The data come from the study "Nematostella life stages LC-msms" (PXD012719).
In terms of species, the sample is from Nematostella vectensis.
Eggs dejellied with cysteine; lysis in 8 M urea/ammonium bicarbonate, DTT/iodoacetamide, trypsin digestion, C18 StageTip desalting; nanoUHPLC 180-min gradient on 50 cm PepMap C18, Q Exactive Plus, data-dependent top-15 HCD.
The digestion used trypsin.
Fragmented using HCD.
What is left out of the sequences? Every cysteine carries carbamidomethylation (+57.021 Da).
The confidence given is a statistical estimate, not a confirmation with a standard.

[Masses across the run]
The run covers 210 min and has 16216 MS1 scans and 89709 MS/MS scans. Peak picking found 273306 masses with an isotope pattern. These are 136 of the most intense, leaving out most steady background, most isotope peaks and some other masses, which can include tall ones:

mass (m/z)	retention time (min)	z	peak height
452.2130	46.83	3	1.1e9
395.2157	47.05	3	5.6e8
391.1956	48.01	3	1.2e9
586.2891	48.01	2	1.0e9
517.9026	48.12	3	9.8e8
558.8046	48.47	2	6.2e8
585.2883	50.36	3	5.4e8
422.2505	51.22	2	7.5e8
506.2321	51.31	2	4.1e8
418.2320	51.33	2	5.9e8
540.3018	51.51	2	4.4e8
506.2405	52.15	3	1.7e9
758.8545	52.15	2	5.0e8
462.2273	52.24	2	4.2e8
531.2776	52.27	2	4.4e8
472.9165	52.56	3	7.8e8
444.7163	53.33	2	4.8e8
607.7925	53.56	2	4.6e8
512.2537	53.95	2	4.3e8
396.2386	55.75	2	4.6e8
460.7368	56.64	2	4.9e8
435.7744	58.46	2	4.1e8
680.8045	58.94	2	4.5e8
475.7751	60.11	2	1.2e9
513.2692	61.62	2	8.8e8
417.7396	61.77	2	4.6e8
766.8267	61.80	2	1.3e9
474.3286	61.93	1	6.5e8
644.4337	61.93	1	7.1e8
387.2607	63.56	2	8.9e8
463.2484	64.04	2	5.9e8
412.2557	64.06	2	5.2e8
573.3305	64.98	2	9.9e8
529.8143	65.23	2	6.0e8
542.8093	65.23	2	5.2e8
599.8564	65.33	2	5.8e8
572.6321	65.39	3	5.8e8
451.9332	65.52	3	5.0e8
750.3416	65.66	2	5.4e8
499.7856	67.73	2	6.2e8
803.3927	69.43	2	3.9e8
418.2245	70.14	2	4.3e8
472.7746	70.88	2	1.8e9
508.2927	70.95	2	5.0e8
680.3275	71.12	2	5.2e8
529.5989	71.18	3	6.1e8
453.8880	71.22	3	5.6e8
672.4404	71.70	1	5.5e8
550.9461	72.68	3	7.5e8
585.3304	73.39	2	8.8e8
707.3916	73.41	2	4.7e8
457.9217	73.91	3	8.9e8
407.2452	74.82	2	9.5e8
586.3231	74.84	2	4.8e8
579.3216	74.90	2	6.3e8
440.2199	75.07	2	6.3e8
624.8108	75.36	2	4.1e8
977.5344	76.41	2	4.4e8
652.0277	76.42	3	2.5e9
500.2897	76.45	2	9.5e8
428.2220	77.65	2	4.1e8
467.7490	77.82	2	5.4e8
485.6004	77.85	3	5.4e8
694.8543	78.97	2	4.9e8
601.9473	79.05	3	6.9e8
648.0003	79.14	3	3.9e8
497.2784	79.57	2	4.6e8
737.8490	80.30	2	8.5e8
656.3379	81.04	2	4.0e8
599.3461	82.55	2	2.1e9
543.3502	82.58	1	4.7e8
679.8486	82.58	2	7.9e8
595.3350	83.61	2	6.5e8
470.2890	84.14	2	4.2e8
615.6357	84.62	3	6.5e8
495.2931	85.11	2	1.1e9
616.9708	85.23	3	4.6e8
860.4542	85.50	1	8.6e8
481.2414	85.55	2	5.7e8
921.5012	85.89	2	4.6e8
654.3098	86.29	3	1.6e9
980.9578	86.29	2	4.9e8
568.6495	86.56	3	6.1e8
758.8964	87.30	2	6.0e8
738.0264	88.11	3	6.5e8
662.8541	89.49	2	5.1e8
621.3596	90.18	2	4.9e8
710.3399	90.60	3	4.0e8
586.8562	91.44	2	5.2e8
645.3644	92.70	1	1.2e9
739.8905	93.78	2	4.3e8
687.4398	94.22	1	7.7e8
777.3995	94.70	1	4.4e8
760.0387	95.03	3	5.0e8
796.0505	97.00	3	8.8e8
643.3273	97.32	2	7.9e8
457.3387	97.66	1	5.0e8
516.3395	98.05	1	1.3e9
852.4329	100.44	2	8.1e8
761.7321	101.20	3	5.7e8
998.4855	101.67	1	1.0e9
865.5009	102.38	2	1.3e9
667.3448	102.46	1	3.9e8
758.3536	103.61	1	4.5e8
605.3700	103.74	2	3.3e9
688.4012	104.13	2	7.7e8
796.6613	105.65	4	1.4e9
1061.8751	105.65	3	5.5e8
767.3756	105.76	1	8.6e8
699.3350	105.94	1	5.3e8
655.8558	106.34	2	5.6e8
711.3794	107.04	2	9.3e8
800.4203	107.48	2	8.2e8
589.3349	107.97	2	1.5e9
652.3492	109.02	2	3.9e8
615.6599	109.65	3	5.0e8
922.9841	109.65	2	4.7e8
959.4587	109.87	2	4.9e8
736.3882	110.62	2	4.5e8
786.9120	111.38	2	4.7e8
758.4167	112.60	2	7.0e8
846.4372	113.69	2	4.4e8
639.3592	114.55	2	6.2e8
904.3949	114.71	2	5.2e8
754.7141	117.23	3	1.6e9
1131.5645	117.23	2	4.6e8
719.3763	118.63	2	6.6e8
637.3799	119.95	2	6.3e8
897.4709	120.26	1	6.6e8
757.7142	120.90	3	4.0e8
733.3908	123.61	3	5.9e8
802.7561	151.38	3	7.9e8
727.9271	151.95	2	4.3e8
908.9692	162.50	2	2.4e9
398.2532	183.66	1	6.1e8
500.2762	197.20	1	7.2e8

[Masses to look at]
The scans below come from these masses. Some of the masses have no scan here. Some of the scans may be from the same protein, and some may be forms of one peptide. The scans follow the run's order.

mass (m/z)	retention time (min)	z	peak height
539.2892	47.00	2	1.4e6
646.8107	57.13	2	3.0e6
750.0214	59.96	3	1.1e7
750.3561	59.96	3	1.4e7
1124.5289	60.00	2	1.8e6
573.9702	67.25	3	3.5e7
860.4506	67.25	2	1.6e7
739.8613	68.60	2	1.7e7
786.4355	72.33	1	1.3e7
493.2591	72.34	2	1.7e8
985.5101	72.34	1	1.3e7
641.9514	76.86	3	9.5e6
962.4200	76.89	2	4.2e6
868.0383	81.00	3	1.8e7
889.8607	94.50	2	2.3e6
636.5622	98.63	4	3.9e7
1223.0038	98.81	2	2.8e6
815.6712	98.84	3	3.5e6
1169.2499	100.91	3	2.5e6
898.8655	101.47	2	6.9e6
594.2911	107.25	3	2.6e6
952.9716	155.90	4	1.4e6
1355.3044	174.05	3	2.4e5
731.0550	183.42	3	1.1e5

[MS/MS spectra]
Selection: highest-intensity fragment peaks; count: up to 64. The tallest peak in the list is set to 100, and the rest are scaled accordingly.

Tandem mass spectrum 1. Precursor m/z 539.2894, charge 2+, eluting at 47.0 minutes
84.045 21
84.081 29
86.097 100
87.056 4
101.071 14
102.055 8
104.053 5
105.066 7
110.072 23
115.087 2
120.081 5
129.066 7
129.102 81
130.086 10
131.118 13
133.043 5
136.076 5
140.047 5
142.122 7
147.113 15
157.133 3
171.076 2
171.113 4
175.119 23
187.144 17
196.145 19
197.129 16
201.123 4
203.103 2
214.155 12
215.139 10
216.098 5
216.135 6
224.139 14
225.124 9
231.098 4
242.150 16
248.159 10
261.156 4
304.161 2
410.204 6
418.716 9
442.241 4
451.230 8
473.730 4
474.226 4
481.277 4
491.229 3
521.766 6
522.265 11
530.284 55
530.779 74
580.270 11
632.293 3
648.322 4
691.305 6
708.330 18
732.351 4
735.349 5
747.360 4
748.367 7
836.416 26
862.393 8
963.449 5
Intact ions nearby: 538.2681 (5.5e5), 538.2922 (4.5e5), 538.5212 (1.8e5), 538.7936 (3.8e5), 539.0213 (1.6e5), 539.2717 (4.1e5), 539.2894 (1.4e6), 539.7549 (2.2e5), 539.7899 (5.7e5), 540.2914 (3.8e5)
Likeliest peptide: QLKEM(ox)REK [0.30]; else GALKCMRNK [0.30]
Peaks accounted for under the best match: E-H2O immonium = 84.045, K-NH3 immonium = 84.081, L/I immonium = 86.097, a1 = 101.071, E immonium = 102.055, M immonium = 104.053, y1-H2O = 129.102, y1-NH3 = 130.086, y1 = 147.113, a2 = 214.155, b2-H2O = 224.139, b2-NH3 = 225.124, b2 = 242.150, y6-NH3++ = 410.204, y6++ = 418.716, b4-H2O = 481.277, precursor-H2O++ = 530.284, precursor-NH3++ = 530.779, y5-NH3 = 691.305, y5 = 708.330, y6 = 836.416

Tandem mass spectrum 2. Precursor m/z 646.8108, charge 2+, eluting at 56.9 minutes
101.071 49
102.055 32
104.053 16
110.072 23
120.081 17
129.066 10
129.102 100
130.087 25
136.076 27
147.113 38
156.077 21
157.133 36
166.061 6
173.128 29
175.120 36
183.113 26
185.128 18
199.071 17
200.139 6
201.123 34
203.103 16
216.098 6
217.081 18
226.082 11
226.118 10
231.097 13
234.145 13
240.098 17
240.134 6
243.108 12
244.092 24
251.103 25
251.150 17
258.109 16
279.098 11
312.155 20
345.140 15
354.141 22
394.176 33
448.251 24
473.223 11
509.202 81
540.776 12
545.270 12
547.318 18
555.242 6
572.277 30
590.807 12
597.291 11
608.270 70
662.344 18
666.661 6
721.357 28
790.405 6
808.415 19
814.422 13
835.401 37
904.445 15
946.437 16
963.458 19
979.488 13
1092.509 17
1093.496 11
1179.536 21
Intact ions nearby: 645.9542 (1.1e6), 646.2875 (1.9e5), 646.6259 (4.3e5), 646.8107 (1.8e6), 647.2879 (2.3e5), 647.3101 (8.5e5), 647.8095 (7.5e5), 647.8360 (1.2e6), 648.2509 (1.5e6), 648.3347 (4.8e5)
Likeliest peptide: LSEQNLVDCSK [0.99]
Protein: Cathepsin L (NEMVEDRAFT_v1g180651, A7RPY5)
Peaks accounted for: Q immonium = 101.071, E immonium = 102.055, y1-H2O = 129.102, y1-NH3 = 130.087, y1 = 147.113, a2 = 173.128, b2-H2O = 183.113, b2 = 201.123, y2 = 234.145, b3-H2O = 312.155, internal SEQ = 345.140, y3 = 394.176, y8-H2O++ = 473.223, y4 = 509.202, b5-NH3 = 555.242, b5 = 572.277, y5 = 608.270, y6 = 721.357, y7 = 835.401, y8-NH3 = 946.437, y8 = 963.458, y9 = 1092.509, y10 = 1179.536

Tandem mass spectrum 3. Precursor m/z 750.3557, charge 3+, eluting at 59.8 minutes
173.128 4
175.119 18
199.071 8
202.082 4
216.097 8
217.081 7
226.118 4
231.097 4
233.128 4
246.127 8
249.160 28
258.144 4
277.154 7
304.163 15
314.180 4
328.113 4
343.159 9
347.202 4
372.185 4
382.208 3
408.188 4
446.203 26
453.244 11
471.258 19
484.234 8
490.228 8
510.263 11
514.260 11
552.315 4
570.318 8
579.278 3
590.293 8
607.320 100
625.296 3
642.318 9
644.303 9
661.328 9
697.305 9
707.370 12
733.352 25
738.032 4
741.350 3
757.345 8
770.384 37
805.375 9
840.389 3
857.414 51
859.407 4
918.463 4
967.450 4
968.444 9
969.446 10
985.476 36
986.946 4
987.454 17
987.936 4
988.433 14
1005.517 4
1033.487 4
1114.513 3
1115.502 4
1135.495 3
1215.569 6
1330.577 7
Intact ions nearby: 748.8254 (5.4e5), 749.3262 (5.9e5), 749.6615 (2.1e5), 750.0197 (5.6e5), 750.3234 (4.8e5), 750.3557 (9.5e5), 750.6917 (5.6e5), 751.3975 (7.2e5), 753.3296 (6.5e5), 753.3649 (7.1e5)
Likeliest peptide: YIKNNDGIDTEQSYPYTAR selected as M+1 [0.99]
Protein: Cathepsin L (NEMVEDRAFT_v1g180651, A7RPY5)
Peaks accounted for: y1 = 175.119, internal DT-H2O = 199.071, internal QS = 216.097, internal DT = 217.081, internal TE = 231.097, a2 = 249.160, b2 = 277.154, y5++ = 304.163, y3 = 347.202, y8-H2O++ = 484.234, y4 = 510.263, y5-NH3 = 590.293, y5 = 607.320, y6 = 770.384, b7 = 805.375, y7-NH3 = 840.389, y7 = 857.414, b8 = 918.463, y8-H2O = 967.450, y8-NH3 = 968.444, y8-NH3 13C = 969.446, y8 = 985.476, b9 = 1033.487, y9 = 1114.513, y10 = 1215.569, y11 = 1330.577

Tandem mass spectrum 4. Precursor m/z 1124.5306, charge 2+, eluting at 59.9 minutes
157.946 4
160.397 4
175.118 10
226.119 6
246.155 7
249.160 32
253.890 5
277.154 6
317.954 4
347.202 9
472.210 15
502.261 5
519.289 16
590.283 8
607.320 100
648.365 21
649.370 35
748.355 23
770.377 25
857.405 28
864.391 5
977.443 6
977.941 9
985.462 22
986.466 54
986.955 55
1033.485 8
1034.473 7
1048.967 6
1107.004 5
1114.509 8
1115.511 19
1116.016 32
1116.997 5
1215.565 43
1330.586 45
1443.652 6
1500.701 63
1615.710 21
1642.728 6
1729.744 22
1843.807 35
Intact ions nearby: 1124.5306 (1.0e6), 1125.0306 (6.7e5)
Likeliest peptide: YIKNNDGIDTEQSYPYTAR [0.99]
Protein: Cathepsin L (NEMVEDRAFT_v1g180651, A7RPY5)
Peaks accounted for: y1 = 175.118, y2 = 246.155, a2 = 249.160, b2 = 277.154, y3 = 347.202, internal KNND = 472.210, b4-NH3 = 502.261, b4 = 519.289, y5-NH3 = 590.283, y5 = 607.320, b6 = 748.355, y6 = 770.377, y7 = 857.405, y17-H2O++ = 977.443, y17-NH3++ = 977.941, y8 = 985.462, y17++ = 986.466, b9 = 1033.485, y18-NH3++ = 1034.473, y9 = 1114.509, precursor-H2O++ = 1115.511, precursor-NH3++ = 1116.016, y10 = 1215.565, y11 = 1330.586, y12 = 1443.652, y13 = 1500.701, y14 = 1615.710, y15 = 1729.744, y16 = 1843.807

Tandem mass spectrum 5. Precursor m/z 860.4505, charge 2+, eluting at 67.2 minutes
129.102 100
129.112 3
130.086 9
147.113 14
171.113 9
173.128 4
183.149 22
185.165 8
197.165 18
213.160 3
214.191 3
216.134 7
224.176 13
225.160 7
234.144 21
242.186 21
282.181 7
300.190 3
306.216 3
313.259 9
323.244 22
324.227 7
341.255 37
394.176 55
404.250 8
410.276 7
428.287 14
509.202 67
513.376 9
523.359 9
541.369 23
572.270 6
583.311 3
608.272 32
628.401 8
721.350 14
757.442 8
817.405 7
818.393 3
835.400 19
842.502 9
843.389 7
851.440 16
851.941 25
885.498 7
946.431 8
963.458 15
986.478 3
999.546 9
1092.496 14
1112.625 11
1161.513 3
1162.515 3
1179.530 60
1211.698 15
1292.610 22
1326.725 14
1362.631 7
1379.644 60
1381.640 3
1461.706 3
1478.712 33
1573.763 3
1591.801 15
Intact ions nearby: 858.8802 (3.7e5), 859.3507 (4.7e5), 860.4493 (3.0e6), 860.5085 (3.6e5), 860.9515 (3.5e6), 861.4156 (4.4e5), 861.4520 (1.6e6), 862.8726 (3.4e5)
Against scan 2, the neutral mass is about 427.28 Da heavier. Shared peaks include scan 2's y3, y4, y5, y6, y7, y8, y9 and y10. Shifted by that mass: scan 2's b2 to 628.401 (b6 here), b5 to 999.546 (b9 here).
Likeliest peptide: KLVSLSEQNLVDCSK [0.99]
Protein: Cathepsin L (NEMVEDRAFT_v1g180651, A7RPY5)
Peaks accounted for: y1-H2O = 129.102, y1-NH3 = 130.086, y1 = 147.113, internal LV-CO = 185.165, internal LV = 213.160, a2 = 214.191, y2-H2O = 216.134, b2-H2O = 224.176, b2-NH3 = 225.160, y2 = 234.144, b2 = 242.186, internal LVS-H2O = 282.181, internal LVS = 300.190, a3 = 313.259, b3-H2O = 323.244, b3-NH3 = 324.227, b3 = 341.255, y3 = 394.176, b4-H2O = 410.276, b4 = 428.287, y4 = 509.202, a5 = 513.376, b5-H2O = 523.359, b5 = 541.369, y5 = 608.272, b6 = 628.401, y6 = 721.350, b7 = 757.442, y7 = 835.400, precursor-H2O++ = 851.440, precursor-NH3++ = 851.941, b8 = 885.498, y8-NH3 = 946.431, y8 = 963.458, b9 = 999.546, y9 = 1092.496, b10 = 1112.625, y10-H2O = 1161.513, y10-H2O 13C = 1162.515, y10 = 1179.530, b11 = 1211.698, y11 = 1292.610, b12 = 1326.725, y12-NH3 = 1362.631, y12 = 1379.644, y13 = 1478.712, y14 = 1591.801

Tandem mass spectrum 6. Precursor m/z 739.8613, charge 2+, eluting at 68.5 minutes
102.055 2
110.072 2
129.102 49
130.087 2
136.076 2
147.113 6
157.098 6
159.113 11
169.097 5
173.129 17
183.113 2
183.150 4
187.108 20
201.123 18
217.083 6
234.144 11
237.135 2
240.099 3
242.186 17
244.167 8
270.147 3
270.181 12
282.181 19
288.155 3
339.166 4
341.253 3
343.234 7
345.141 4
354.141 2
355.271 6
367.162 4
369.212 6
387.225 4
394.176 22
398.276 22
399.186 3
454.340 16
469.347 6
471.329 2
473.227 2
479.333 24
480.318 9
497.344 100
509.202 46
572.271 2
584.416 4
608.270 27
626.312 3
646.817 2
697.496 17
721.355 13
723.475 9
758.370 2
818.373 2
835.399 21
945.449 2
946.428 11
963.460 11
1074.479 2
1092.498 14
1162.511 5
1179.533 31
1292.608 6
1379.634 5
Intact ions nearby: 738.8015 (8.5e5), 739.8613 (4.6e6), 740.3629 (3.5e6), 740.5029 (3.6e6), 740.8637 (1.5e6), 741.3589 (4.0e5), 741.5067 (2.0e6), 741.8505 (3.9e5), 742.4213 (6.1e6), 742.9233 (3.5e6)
Compared with scan 2, the neutral mass is about 186.10 Da heavier. Recurring here: that scan's y3, y4, y5, y6, y7, y8, y9 and y10. Shifted by that mass: scan 2's b2 to 387.225 (b4 here), b5 to 758.370 (b7 here).
Likeliest peptide: VSLSEQNLVDCSK [0.99]
Protein: Cathepsin L (NEMVEDRAFT_v1g180651, A7RPY5)
Peaks accounted for: E immonium = 102.055, y1-H2O = 129.102, y1-NH3 = 130.087, y1 = 147.113, a2 = 159.113, b2-H2O = 169.097, internal SL-CO = 173.129, internal SL-H2O = 183.113, b2 = 187.108, internal SL = 201.123, internal SE = 217.083, y2 = 234.144, internal SLS-H2O = 270.147, b3-H2O = 282.181, internal SLS = 288.155, internal SEQ = 345.141, b4-H2O = 369.212, b4 = 387.225, y3 = 394.176, y8-H2O++ = 473.227, y4 = 509.202, y5 = 608.270, b6-H2O = 626.312, y11++ = 646.817, y6 = 721.355, b7 = 758.370, y7-NH3 = 818.373, y7 = 835.399, y8-H2O = 945.449, y8-NH3 = 946.428, y8 = 963.460, y9-H2O = 1074.479, y9 = 1092.498, y10-NH3 = 1162.511, y10 = 1179.533, y11 = 1292.608, y12 = 1379.634

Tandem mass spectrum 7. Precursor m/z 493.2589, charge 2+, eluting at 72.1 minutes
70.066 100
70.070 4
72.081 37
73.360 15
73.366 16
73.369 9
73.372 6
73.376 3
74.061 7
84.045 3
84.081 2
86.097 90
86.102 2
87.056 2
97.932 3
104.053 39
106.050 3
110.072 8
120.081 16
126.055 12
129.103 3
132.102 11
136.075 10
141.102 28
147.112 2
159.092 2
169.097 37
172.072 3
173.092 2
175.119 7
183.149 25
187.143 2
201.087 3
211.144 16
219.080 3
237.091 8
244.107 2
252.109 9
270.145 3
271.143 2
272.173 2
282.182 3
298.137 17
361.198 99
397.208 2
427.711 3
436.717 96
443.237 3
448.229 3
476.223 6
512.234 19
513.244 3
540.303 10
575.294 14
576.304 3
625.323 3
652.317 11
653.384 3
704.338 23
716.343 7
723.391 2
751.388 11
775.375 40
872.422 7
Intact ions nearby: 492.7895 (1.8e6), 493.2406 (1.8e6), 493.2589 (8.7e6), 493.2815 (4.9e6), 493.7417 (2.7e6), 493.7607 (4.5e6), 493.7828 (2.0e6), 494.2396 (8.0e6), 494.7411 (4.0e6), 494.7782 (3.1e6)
Likeliest peptide: LPAEVDWR [0.99]
Protein: Cathepsin L (NEMVEDRAFT_v1g180651, A7RPY5)
Peaks accounted for: P immonium = 70.066, V immonium = 72.081, E-H2O immonium = 84.045, L/I immonium = 86.097, internal PA-CO = 141.102, W immonium = 159.092, internal PA = 169.097, internal AE-CO = 173.092, y1 = 175.119, a2 = 183.149, internal AE = 201.087, b2 = 211.144, b3 = 282.182, internal PAE = 298.137, y2 = 361.198, internal PAEV = 397.208, y7-H2O++ = 427.711, y7++ = 436.717, y3 = 476.223, internal PAEVD = 512.234, y4 = 575.294, b6 = 625.323, y5 = 704.338, y6 = 775.375, y7 = 872.422

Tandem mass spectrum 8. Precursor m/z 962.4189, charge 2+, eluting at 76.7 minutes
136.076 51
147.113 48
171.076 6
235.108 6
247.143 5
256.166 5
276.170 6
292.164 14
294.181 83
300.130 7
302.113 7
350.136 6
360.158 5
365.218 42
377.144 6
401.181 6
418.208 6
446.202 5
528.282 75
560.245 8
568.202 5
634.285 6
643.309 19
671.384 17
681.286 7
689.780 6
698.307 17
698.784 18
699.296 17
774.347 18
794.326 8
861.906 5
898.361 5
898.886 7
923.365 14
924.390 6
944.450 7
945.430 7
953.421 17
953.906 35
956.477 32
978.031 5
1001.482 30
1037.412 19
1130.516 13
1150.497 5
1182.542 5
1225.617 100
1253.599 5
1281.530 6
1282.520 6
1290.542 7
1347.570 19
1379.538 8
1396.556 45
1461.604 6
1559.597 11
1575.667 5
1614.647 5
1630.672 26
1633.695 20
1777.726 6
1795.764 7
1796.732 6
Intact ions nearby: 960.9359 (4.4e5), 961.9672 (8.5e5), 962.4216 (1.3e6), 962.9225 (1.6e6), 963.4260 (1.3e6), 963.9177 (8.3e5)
Likeliest peptide: KYGNNGCEGGLMDYAFK [0.99]
Protein: Cathepsin L (NEMVEDRAFT_v1g180651, A7RPY5)
Peaks accounted for: Y immonium = 136.076, y1 = 147.113, internal YA = 235.108, y2-H2O = 276.170, b2 = 292.164, y2 = 294.181, internal DYA = 350.136, internal LMD = 360.158, y3 = 365.218, b4-NH3 = 446.202, y4 = 528.282, b5-NH3 = 560.245, b6 = 634.285, y5 = 643.309, b13-H2O++ = 689.780, b13++ = 698.784, y6 = 774.347, b7 = 794.326, y16++ = 898.361, b8 = 923.365, y8 = 944.450, precursor-H2O++ = 953.421, precursor-NH3++ = 953.906, y9 = 1001.482, b10 = 1037.412, y10 = 1130.516, b11 = 1150.497, b12 = 1281.530, y11 = 1290.542, y12 = 1347.570, b13-NH3 = 1379.538, b13 = 1396.556, y13 = 1461.604, b14 = 1559.597, y14 = 1575.667, y15-H2O = 1614.647, b15 = 1630.672, b16 = 1777.726, y16 = 1795.764

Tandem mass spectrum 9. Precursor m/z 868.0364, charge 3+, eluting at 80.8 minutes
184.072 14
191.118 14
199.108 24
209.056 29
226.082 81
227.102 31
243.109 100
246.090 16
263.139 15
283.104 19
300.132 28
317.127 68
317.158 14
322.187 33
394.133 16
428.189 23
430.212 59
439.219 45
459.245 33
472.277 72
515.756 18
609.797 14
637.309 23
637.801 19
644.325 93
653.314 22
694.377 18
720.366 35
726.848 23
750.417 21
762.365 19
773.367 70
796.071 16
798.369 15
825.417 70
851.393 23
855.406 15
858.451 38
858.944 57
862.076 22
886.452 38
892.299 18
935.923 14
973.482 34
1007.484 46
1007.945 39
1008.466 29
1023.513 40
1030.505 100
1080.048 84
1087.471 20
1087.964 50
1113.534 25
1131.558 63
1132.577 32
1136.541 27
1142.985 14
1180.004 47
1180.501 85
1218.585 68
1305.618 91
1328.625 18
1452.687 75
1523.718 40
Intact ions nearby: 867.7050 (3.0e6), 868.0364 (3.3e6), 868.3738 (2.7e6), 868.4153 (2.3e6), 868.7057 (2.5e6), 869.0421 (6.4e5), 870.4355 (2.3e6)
Likeliest peptide: NQGQCGSCWAFSSTGSLEGQHFR selected as M+1 [0.99]
Protein: Cathepsin L (NEMVEDRAFT_v1g180651, A7RPY5)
Peaks accounted for: b2-NH3 = 226.082, b2 = 243.109, b3-NH3 = 283.104, b3 = 300.132, y2 = 322.187, b4 = 428.189, y3 = 459.245, y9++ = 515.756, y11++ = 609.797, y5 = 644.325, y12++ = 653.314, y13++ = 726.848, y14++ = 762.365, y6 = 773.367, y15++ = 855.406, y7 = 886.452, b8 = 892.299, y8 = 973.482, y9 = 1030.505, y19++ = 1087.471, y19++ 13C = 1087.964, y10-H2O = 1113.534, y10 = 1131.558, y20-NH3++ = 1142.985, y21++ = 1180.004, y21++ 13C = 1180.501, y11 = 1218.585, y12 = 1305.618, y13 = 1452.687, y14 = 1523.718

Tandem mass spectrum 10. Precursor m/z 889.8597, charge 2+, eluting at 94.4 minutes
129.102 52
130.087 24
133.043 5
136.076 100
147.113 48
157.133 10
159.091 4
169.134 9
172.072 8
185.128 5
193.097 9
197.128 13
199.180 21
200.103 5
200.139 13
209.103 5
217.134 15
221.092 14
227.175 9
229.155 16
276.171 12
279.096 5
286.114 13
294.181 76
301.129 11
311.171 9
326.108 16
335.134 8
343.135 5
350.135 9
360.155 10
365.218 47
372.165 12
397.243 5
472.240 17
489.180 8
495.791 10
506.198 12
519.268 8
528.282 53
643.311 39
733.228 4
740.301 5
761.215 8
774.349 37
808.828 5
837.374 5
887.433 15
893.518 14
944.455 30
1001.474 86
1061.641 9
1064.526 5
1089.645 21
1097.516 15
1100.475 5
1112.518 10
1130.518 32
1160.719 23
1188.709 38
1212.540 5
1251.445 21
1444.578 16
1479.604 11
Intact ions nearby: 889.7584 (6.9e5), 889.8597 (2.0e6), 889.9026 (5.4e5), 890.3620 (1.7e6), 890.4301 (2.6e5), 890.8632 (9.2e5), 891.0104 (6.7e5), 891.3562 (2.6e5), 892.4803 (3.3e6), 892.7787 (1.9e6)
Compared with scan 8, the neutral mass is about 145.12 Da lighter. The peaks in common include that scan's y2, y3, y4, y5, y6, y8, y9 and y10. Moved by the same mass: scan 8's b13 to 1251.445 (b12 here).
Likeliest peptide: YGNN(-nh3)GCEGGLMDYAFK [0.70]
Protein: Cathepsin L (NEMVEDRAFT_v1g180651, A7RPY5), if the peptide is right
Peaks accounted for: y1-H2O = 129.102, y1-NH3 = 130.087, C(cam) immonium = 133.043, Y immonium = 136.076, y1 = 147.113, internal GN = 172.072, a2 = 193.097, b2 = 221.092, y2-H2O = 276.171, internal DY = 279.096, y2 = 294.181, internal GNN(-nh3)G = 326.108, b3 = 335.134, internal DYA = 350.135, y3 = 365.218, y4 = 528.282, y5 = 643.311, b7-NH3 = 761.215, y6 = 774.349, y7 = 887.433, y8 = 944.455, y9 = 1001.474, y10 = 1130.518, b12 = 1251.445, y13 = 1444.578

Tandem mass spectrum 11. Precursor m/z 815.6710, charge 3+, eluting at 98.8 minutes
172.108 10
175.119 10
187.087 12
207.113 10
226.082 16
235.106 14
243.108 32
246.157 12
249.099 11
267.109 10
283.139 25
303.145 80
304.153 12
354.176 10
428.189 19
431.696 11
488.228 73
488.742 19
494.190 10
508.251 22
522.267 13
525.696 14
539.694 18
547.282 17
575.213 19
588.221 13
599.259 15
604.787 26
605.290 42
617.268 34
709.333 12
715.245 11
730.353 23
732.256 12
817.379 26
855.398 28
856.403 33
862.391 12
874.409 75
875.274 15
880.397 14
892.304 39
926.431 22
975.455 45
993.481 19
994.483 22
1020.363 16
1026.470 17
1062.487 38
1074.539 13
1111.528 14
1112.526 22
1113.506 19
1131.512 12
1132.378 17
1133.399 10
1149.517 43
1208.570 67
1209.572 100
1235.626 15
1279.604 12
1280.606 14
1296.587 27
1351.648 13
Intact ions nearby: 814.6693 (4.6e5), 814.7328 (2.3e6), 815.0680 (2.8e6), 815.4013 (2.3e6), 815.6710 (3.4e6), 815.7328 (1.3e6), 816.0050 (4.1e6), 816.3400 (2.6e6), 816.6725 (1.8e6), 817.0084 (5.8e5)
Likeliest peptide: NQGQCGSCWAFSSTGSLEGQHF [0.99]
Protein: Cathepsin L (NEMVEDRAFT_v1g180651, A7RPY5)
Peaks accounted for: internal FS-CO = 207.113, b2-NH3 = 226.082, internal FS = 235.106, b2 = 243.108, y2 = 303.145, b4 = 428.189, y4 = 488.228, b5 = 588.221, y5-H2O = 599.259, y5 = 617.268, b7-NH3 = 715.245, y6 = 730.353, y7 = 817.379, y8-H2O = 856.403, y8 = 874.409, b8-NH3 = 875.274, b8 = 892.304, y9 = 975.455, y10 = 1062.487, y11-H2O = 1131.512, y11 = 1149.517, y12 = 1296.587

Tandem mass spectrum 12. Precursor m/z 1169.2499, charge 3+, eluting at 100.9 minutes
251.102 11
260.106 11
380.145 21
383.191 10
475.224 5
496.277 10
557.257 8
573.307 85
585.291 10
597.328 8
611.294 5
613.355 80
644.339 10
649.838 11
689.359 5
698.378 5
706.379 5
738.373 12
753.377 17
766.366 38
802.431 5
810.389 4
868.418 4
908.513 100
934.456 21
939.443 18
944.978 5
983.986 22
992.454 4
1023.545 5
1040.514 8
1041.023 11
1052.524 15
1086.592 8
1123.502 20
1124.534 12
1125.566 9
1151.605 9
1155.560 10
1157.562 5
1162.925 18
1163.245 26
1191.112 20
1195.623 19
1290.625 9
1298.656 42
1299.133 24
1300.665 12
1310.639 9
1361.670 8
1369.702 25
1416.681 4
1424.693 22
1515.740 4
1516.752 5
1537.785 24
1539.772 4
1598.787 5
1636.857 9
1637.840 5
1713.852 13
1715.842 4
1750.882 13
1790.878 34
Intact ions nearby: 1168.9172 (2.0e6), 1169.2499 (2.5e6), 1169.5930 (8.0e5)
Likeliest peptide: CVLGAQHPEMPPVVTHNVLNDATDPILCHIR selected as M+2 [0.99]
Protein: Glycogen [starch] synthase (NEMVEDRAFT_v1g164483, A7RZD4)
Peaks accounted for: b2 = 260.106, y4 = 585.291, b6-H2O = 611.294, y5 = 698.378, a7 = 738.373, b7 = 766.366, b16-H2O++ = 868.418, y7 = 908.513, b17++ = 934.456, b18++ = 983.986, b9 = 992.454, y8 = 1023.545, b19++ = 1040.514, b19++ 13C = 1041.023, b10 = 1123.502, precursor-NH3+++ = 1162.925, y21++ = 1191.112, y10 = 1195.623, y11 = 1310.639, y24++ = 1369.702, b13 = 1416.681, y12 = 1424.693, b14 = 1515.740, b14 13C = 1516.752, y13 = 1537.785, b15-H2O = 1598.787, y14 = 1636.857, y15 = 1750.882

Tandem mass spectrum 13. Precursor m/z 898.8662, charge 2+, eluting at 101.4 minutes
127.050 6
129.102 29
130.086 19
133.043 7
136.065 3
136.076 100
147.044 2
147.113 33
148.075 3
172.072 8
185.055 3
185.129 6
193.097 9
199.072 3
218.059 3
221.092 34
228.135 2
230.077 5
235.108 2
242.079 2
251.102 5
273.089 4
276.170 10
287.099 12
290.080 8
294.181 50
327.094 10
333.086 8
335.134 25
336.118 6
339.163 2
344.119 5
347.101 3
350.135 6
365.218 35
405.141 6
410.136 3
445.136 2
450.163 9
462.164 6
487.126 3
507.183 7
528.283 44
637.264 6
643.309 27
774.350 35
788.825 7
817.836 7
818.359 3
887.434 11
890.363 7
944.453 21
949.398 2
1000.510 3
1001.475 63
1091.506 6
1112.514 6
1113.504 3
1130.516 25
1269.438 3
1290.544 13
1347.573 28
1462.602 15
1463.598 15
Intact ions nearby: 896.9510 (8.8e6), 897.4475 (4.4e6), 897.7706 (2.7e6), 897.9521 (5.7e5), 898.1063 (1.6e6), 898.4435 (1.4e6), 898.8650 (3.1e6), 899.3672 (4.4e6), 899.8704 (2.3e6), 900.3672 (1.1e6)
Compared with scan 8, this peptide measures about 127.11 Da lighter. Shared peaks include scan 8's y4, y5, y6, y8, y9, y10, y11 and y12. Moved by the same mass: that scan's b6 to 507.183 (b5 here).
Likeliest peptide: YGNN(deam)GCEGGLMDYAFK [0.98]
Protein: Cathepsin L (NEMVEDRAFT_v1g180651, A7RPY5)
Peaks accounted for: y1-H2O = 129.102, y1-NH3 = 130.086, C(cam) immonium = 133.043, Y immonium = 136.076, y1 = 147.113, internal GN = 172.072, a2 = 193.097, internal GC = 218.059, b2 = 221.092, internal GGL = 228.135, internal NN(deam) = 230.077, internal YA = 235.108, y2-H2O = 276.170, internal GNN(deam) = 287.099, internal CE = 290.080, y2 = 294.181, internal N(deam)GC = 333.086, b3 = 335.134, internal GNN(deam)G = 344.119, internal GCE = 347.101, internal DYA = 350.135, y3 = 365.218, internal MDY = 410.136, b4 = 450.163, b5 = 507.183, y4 = 528.283, y11-NH3++ = 637.264, y5 = 643.309, y6 = 774.350, y14++ = 788.825, y7 = 887.434, y8 = 944.453, y9 = 1001.475, y10-H2O = 1112.514, y10 = 1130.516, y11 = 1290.544, y12 = 1347.573, y13 = 1462.602, y13 13C = 1463.598

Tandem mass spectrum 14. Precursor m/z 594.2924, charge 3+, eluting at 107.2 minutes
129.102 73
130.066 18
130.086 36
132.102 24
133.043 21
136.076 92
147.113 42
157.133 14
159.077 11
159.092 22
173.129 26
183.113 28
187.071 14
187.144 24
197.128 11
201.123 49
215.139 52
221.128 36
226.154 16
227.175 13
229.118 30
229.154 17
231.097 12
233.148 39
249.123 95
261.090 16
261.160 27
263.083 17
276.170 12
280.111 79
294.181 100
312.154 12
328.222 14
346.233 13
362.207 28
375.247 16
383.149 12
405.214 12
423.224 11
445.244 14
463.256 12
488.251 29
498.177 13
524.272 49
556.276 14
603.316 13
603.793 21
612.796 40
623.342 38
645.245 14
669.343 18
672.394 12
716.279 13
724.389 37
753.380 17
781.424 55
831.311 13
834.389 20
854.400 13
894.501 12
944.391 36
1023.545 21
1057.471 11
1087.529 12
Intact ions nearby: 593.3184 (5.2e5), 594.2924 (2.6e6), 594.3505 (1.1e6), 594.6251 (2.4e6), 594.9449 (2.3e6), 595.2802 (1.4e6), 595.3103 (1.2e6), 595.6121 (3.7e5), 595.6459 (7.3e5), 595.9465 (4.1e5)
Likeliest peptide: LDMNHFADLTVTEFK [0.99]
Protein: Cathepsin L (NEMVEDRAFT_v1g180651, A7RPY5)
Peaks accounted for: y1-H2O = 129.102, y1-NH3 = 130.086, y1 = 147.113, a2 = 201.123, b2 = 229.118, y2-H2O = 276.170, y2 = 294.181, internal MNH = 383.149, y3-H2O = 405.214, y3 = 423.224, internal DMNH = 498.177, y4 = 524.272, y5 = 623.342, y6 = 724.389, y14++ = 834.389, b8 = 944.391, y9 = 1023.545, b9 = 1057.471

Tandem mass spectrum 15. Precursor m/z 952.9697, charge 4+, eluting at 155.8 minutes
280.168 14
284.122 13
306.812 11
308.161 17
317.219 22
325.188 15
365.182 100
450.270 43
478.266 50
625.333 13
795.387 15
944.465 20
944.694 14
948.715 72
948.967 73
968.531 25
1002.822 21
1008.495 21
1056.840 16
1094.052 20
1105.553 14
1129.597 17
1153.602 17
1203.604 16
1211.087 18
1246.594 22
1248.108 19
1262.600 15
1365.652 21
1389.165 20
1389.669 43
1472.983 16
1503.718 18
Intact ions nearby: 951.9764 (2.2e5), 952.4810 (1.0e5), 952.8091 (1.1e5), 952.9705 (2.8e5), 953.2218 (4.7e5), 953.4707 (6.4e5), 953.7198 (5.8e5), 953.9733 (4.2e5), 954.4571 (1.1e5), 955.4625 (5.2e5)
Likeliest peptide: no reliable match

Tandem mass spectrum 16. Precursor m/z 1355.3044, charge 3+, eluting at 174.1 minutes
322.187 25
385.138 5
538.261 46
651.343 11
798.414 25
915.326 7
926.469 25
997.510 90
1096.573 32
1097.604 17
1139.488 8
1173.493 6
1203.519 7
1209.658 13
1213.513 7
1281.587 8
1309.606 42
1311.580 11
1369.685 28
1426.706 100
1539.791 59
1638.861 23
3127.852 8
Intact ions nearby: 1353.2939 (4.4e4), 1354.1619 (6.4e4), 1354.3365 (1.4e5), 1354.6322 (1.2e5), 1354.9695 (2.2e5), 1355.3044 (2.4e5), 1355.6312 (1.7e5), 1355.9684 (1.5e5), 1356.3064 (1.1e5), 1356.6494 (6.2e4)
Likeliest peptide: ADLWENCHIGLPDGDTEANDSLVLGCLVAQFISEFR selected as M+2 [0.65]; else ADLWENCHIGLPDGDTEAN(deam)DSLVLGCLVAQFISEFR selected as M+1 [0.20]
Protein: Glycogen [starch] synthase (NEMVEDRAFT_v1g164483, A7RZD4)
Peaks accounted for under the best match: y2 = 322.187, y4 = 538.261, y5 = 651.343, y6 = 798.414, y7 = 926.469, y8 = 997.510, y9 = 1096.573, b9 = 1139.488, b22-H2O++ = 1203.519, y10 = 1209.658, y11 = 1369.685, y12 = 1426.706, y13 = 1539.791, y14 = 1638.861

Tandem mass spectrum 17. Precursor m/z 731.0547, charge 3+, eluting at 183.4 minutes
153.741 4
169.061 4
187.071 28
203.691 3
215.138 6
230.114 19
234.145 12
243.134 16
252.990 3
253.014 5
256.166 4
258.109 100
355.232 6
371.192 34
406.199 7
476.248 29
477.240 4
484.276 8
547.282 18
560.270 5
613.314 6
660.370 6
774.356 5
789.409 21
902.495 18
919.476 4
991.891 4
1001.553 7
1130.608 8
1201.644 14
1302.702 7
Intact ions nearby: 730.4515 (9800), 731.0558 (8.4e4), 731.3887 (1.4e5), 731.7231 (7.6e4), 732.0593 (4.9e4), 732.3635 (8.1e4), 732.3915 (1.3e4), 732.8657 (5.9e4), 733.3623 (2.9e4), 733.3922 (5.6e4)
Likeliest peptide: unknown

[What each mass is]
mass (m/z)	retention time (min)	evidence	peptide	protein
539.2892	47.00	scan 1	QLKEM(ox)REK (only a guess)	-
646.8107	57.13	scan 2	LSEQNLVDCSK	Cathepsin L (A7RPY5)
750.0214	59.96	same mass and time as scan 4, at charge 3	YIKNNDGIDTEQSYPYTAR	Cathepsin L (A7RPY5)
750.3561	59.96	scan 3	YIKNNDGIDTEQSYPYTAR selected as M+1	Cathepsin L (A7RPY5)
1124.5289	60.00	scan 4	YIKNNDGIDTEQSYPYTAR	Cathepsin L (A7RPY5)
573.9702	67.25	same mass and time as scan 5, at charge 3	KLVSLSEQNLVDCSK	Cathepsin L (A7RPY5)
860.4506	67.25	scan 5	KLVSLSEQNLVDCSK	Cathepsin L (A7RPY5)
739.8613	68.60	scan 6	VSLSEQNLVDCSK	Cathepsin L (A7RPY5)
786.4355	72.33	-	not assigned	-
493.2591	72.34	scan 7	LPAEVDWR	Cathepsin L (A7RPY5)
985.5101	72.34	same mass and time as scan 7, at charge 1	LPAEVDWR	Cathepsin L (A7RPY5)
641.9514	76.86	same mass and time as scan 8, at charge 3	KYGNNGCEGGLMDYAFK	Cathepsin L (A7RPY5)
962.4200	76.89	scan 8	KYGNNGCEGGLMDYAFK	Cathepsin L (A7RPY5)
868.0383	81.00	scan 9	NQGQCGSCWAFSSTGSLEGQHFR selected as M+1	Cathepsin L (A7RPY5)
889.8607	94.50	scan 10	YGNN(-nh3)GCEGGLMDYAFK (uncertain)	Cathepsin L (A7RPY5), if the peptide is right
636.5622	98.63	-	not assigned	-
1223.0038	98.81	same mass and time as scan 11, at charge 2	NQGQCGSCWAFSSTGSLEGQHF	Cathepsin L (A7RPY5)
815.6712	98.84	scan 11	NQGQCGSCWAFSSTGSLEGQHF	Cathepsin L (A7RPY5)
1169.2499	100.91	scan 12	CVLGAQHPEMPPVVTHNVLNDATDPILCHIR selected as M+2	Glycogen [starch] synthase (A7RZD4)
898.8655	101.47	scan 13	YGNN(deam)GCEGGLMDYAFK	Cathepsin L (A7RPY5)
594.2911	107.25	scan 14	LDMNHFADLTVTEFK	Cathepsin L (A7RPY5)
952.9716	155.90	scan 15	not assigned	-
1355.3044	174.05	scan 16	ADLWENCHIGLPDGDTEANDSLVLGCLVAQFISEFR selected as M+2 (uncertain)	Glycogen [starch] synthase (A7RZD4)
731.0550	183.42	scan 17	not assigned	-

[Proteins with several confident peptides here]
- Scans 2, 3, 4, 5, 6, 7, 8, 9, 11, 13 and 14: 10 peptides of Cathepsin L (NEMVEDRAFT_v1g180651, A7RPY5). These scans cover residues 69-83, 109-116, 126-148 and 152-202 of its 325 residues. Scan 10 may belong here too.
- Scans 12 and 16: 2 peptides of Glycogen [starch] synthase (NEMVEDRAFT_v1g164483, A7RZD4). These scans cover residues 121-156 and 421-451 of its 660 residues.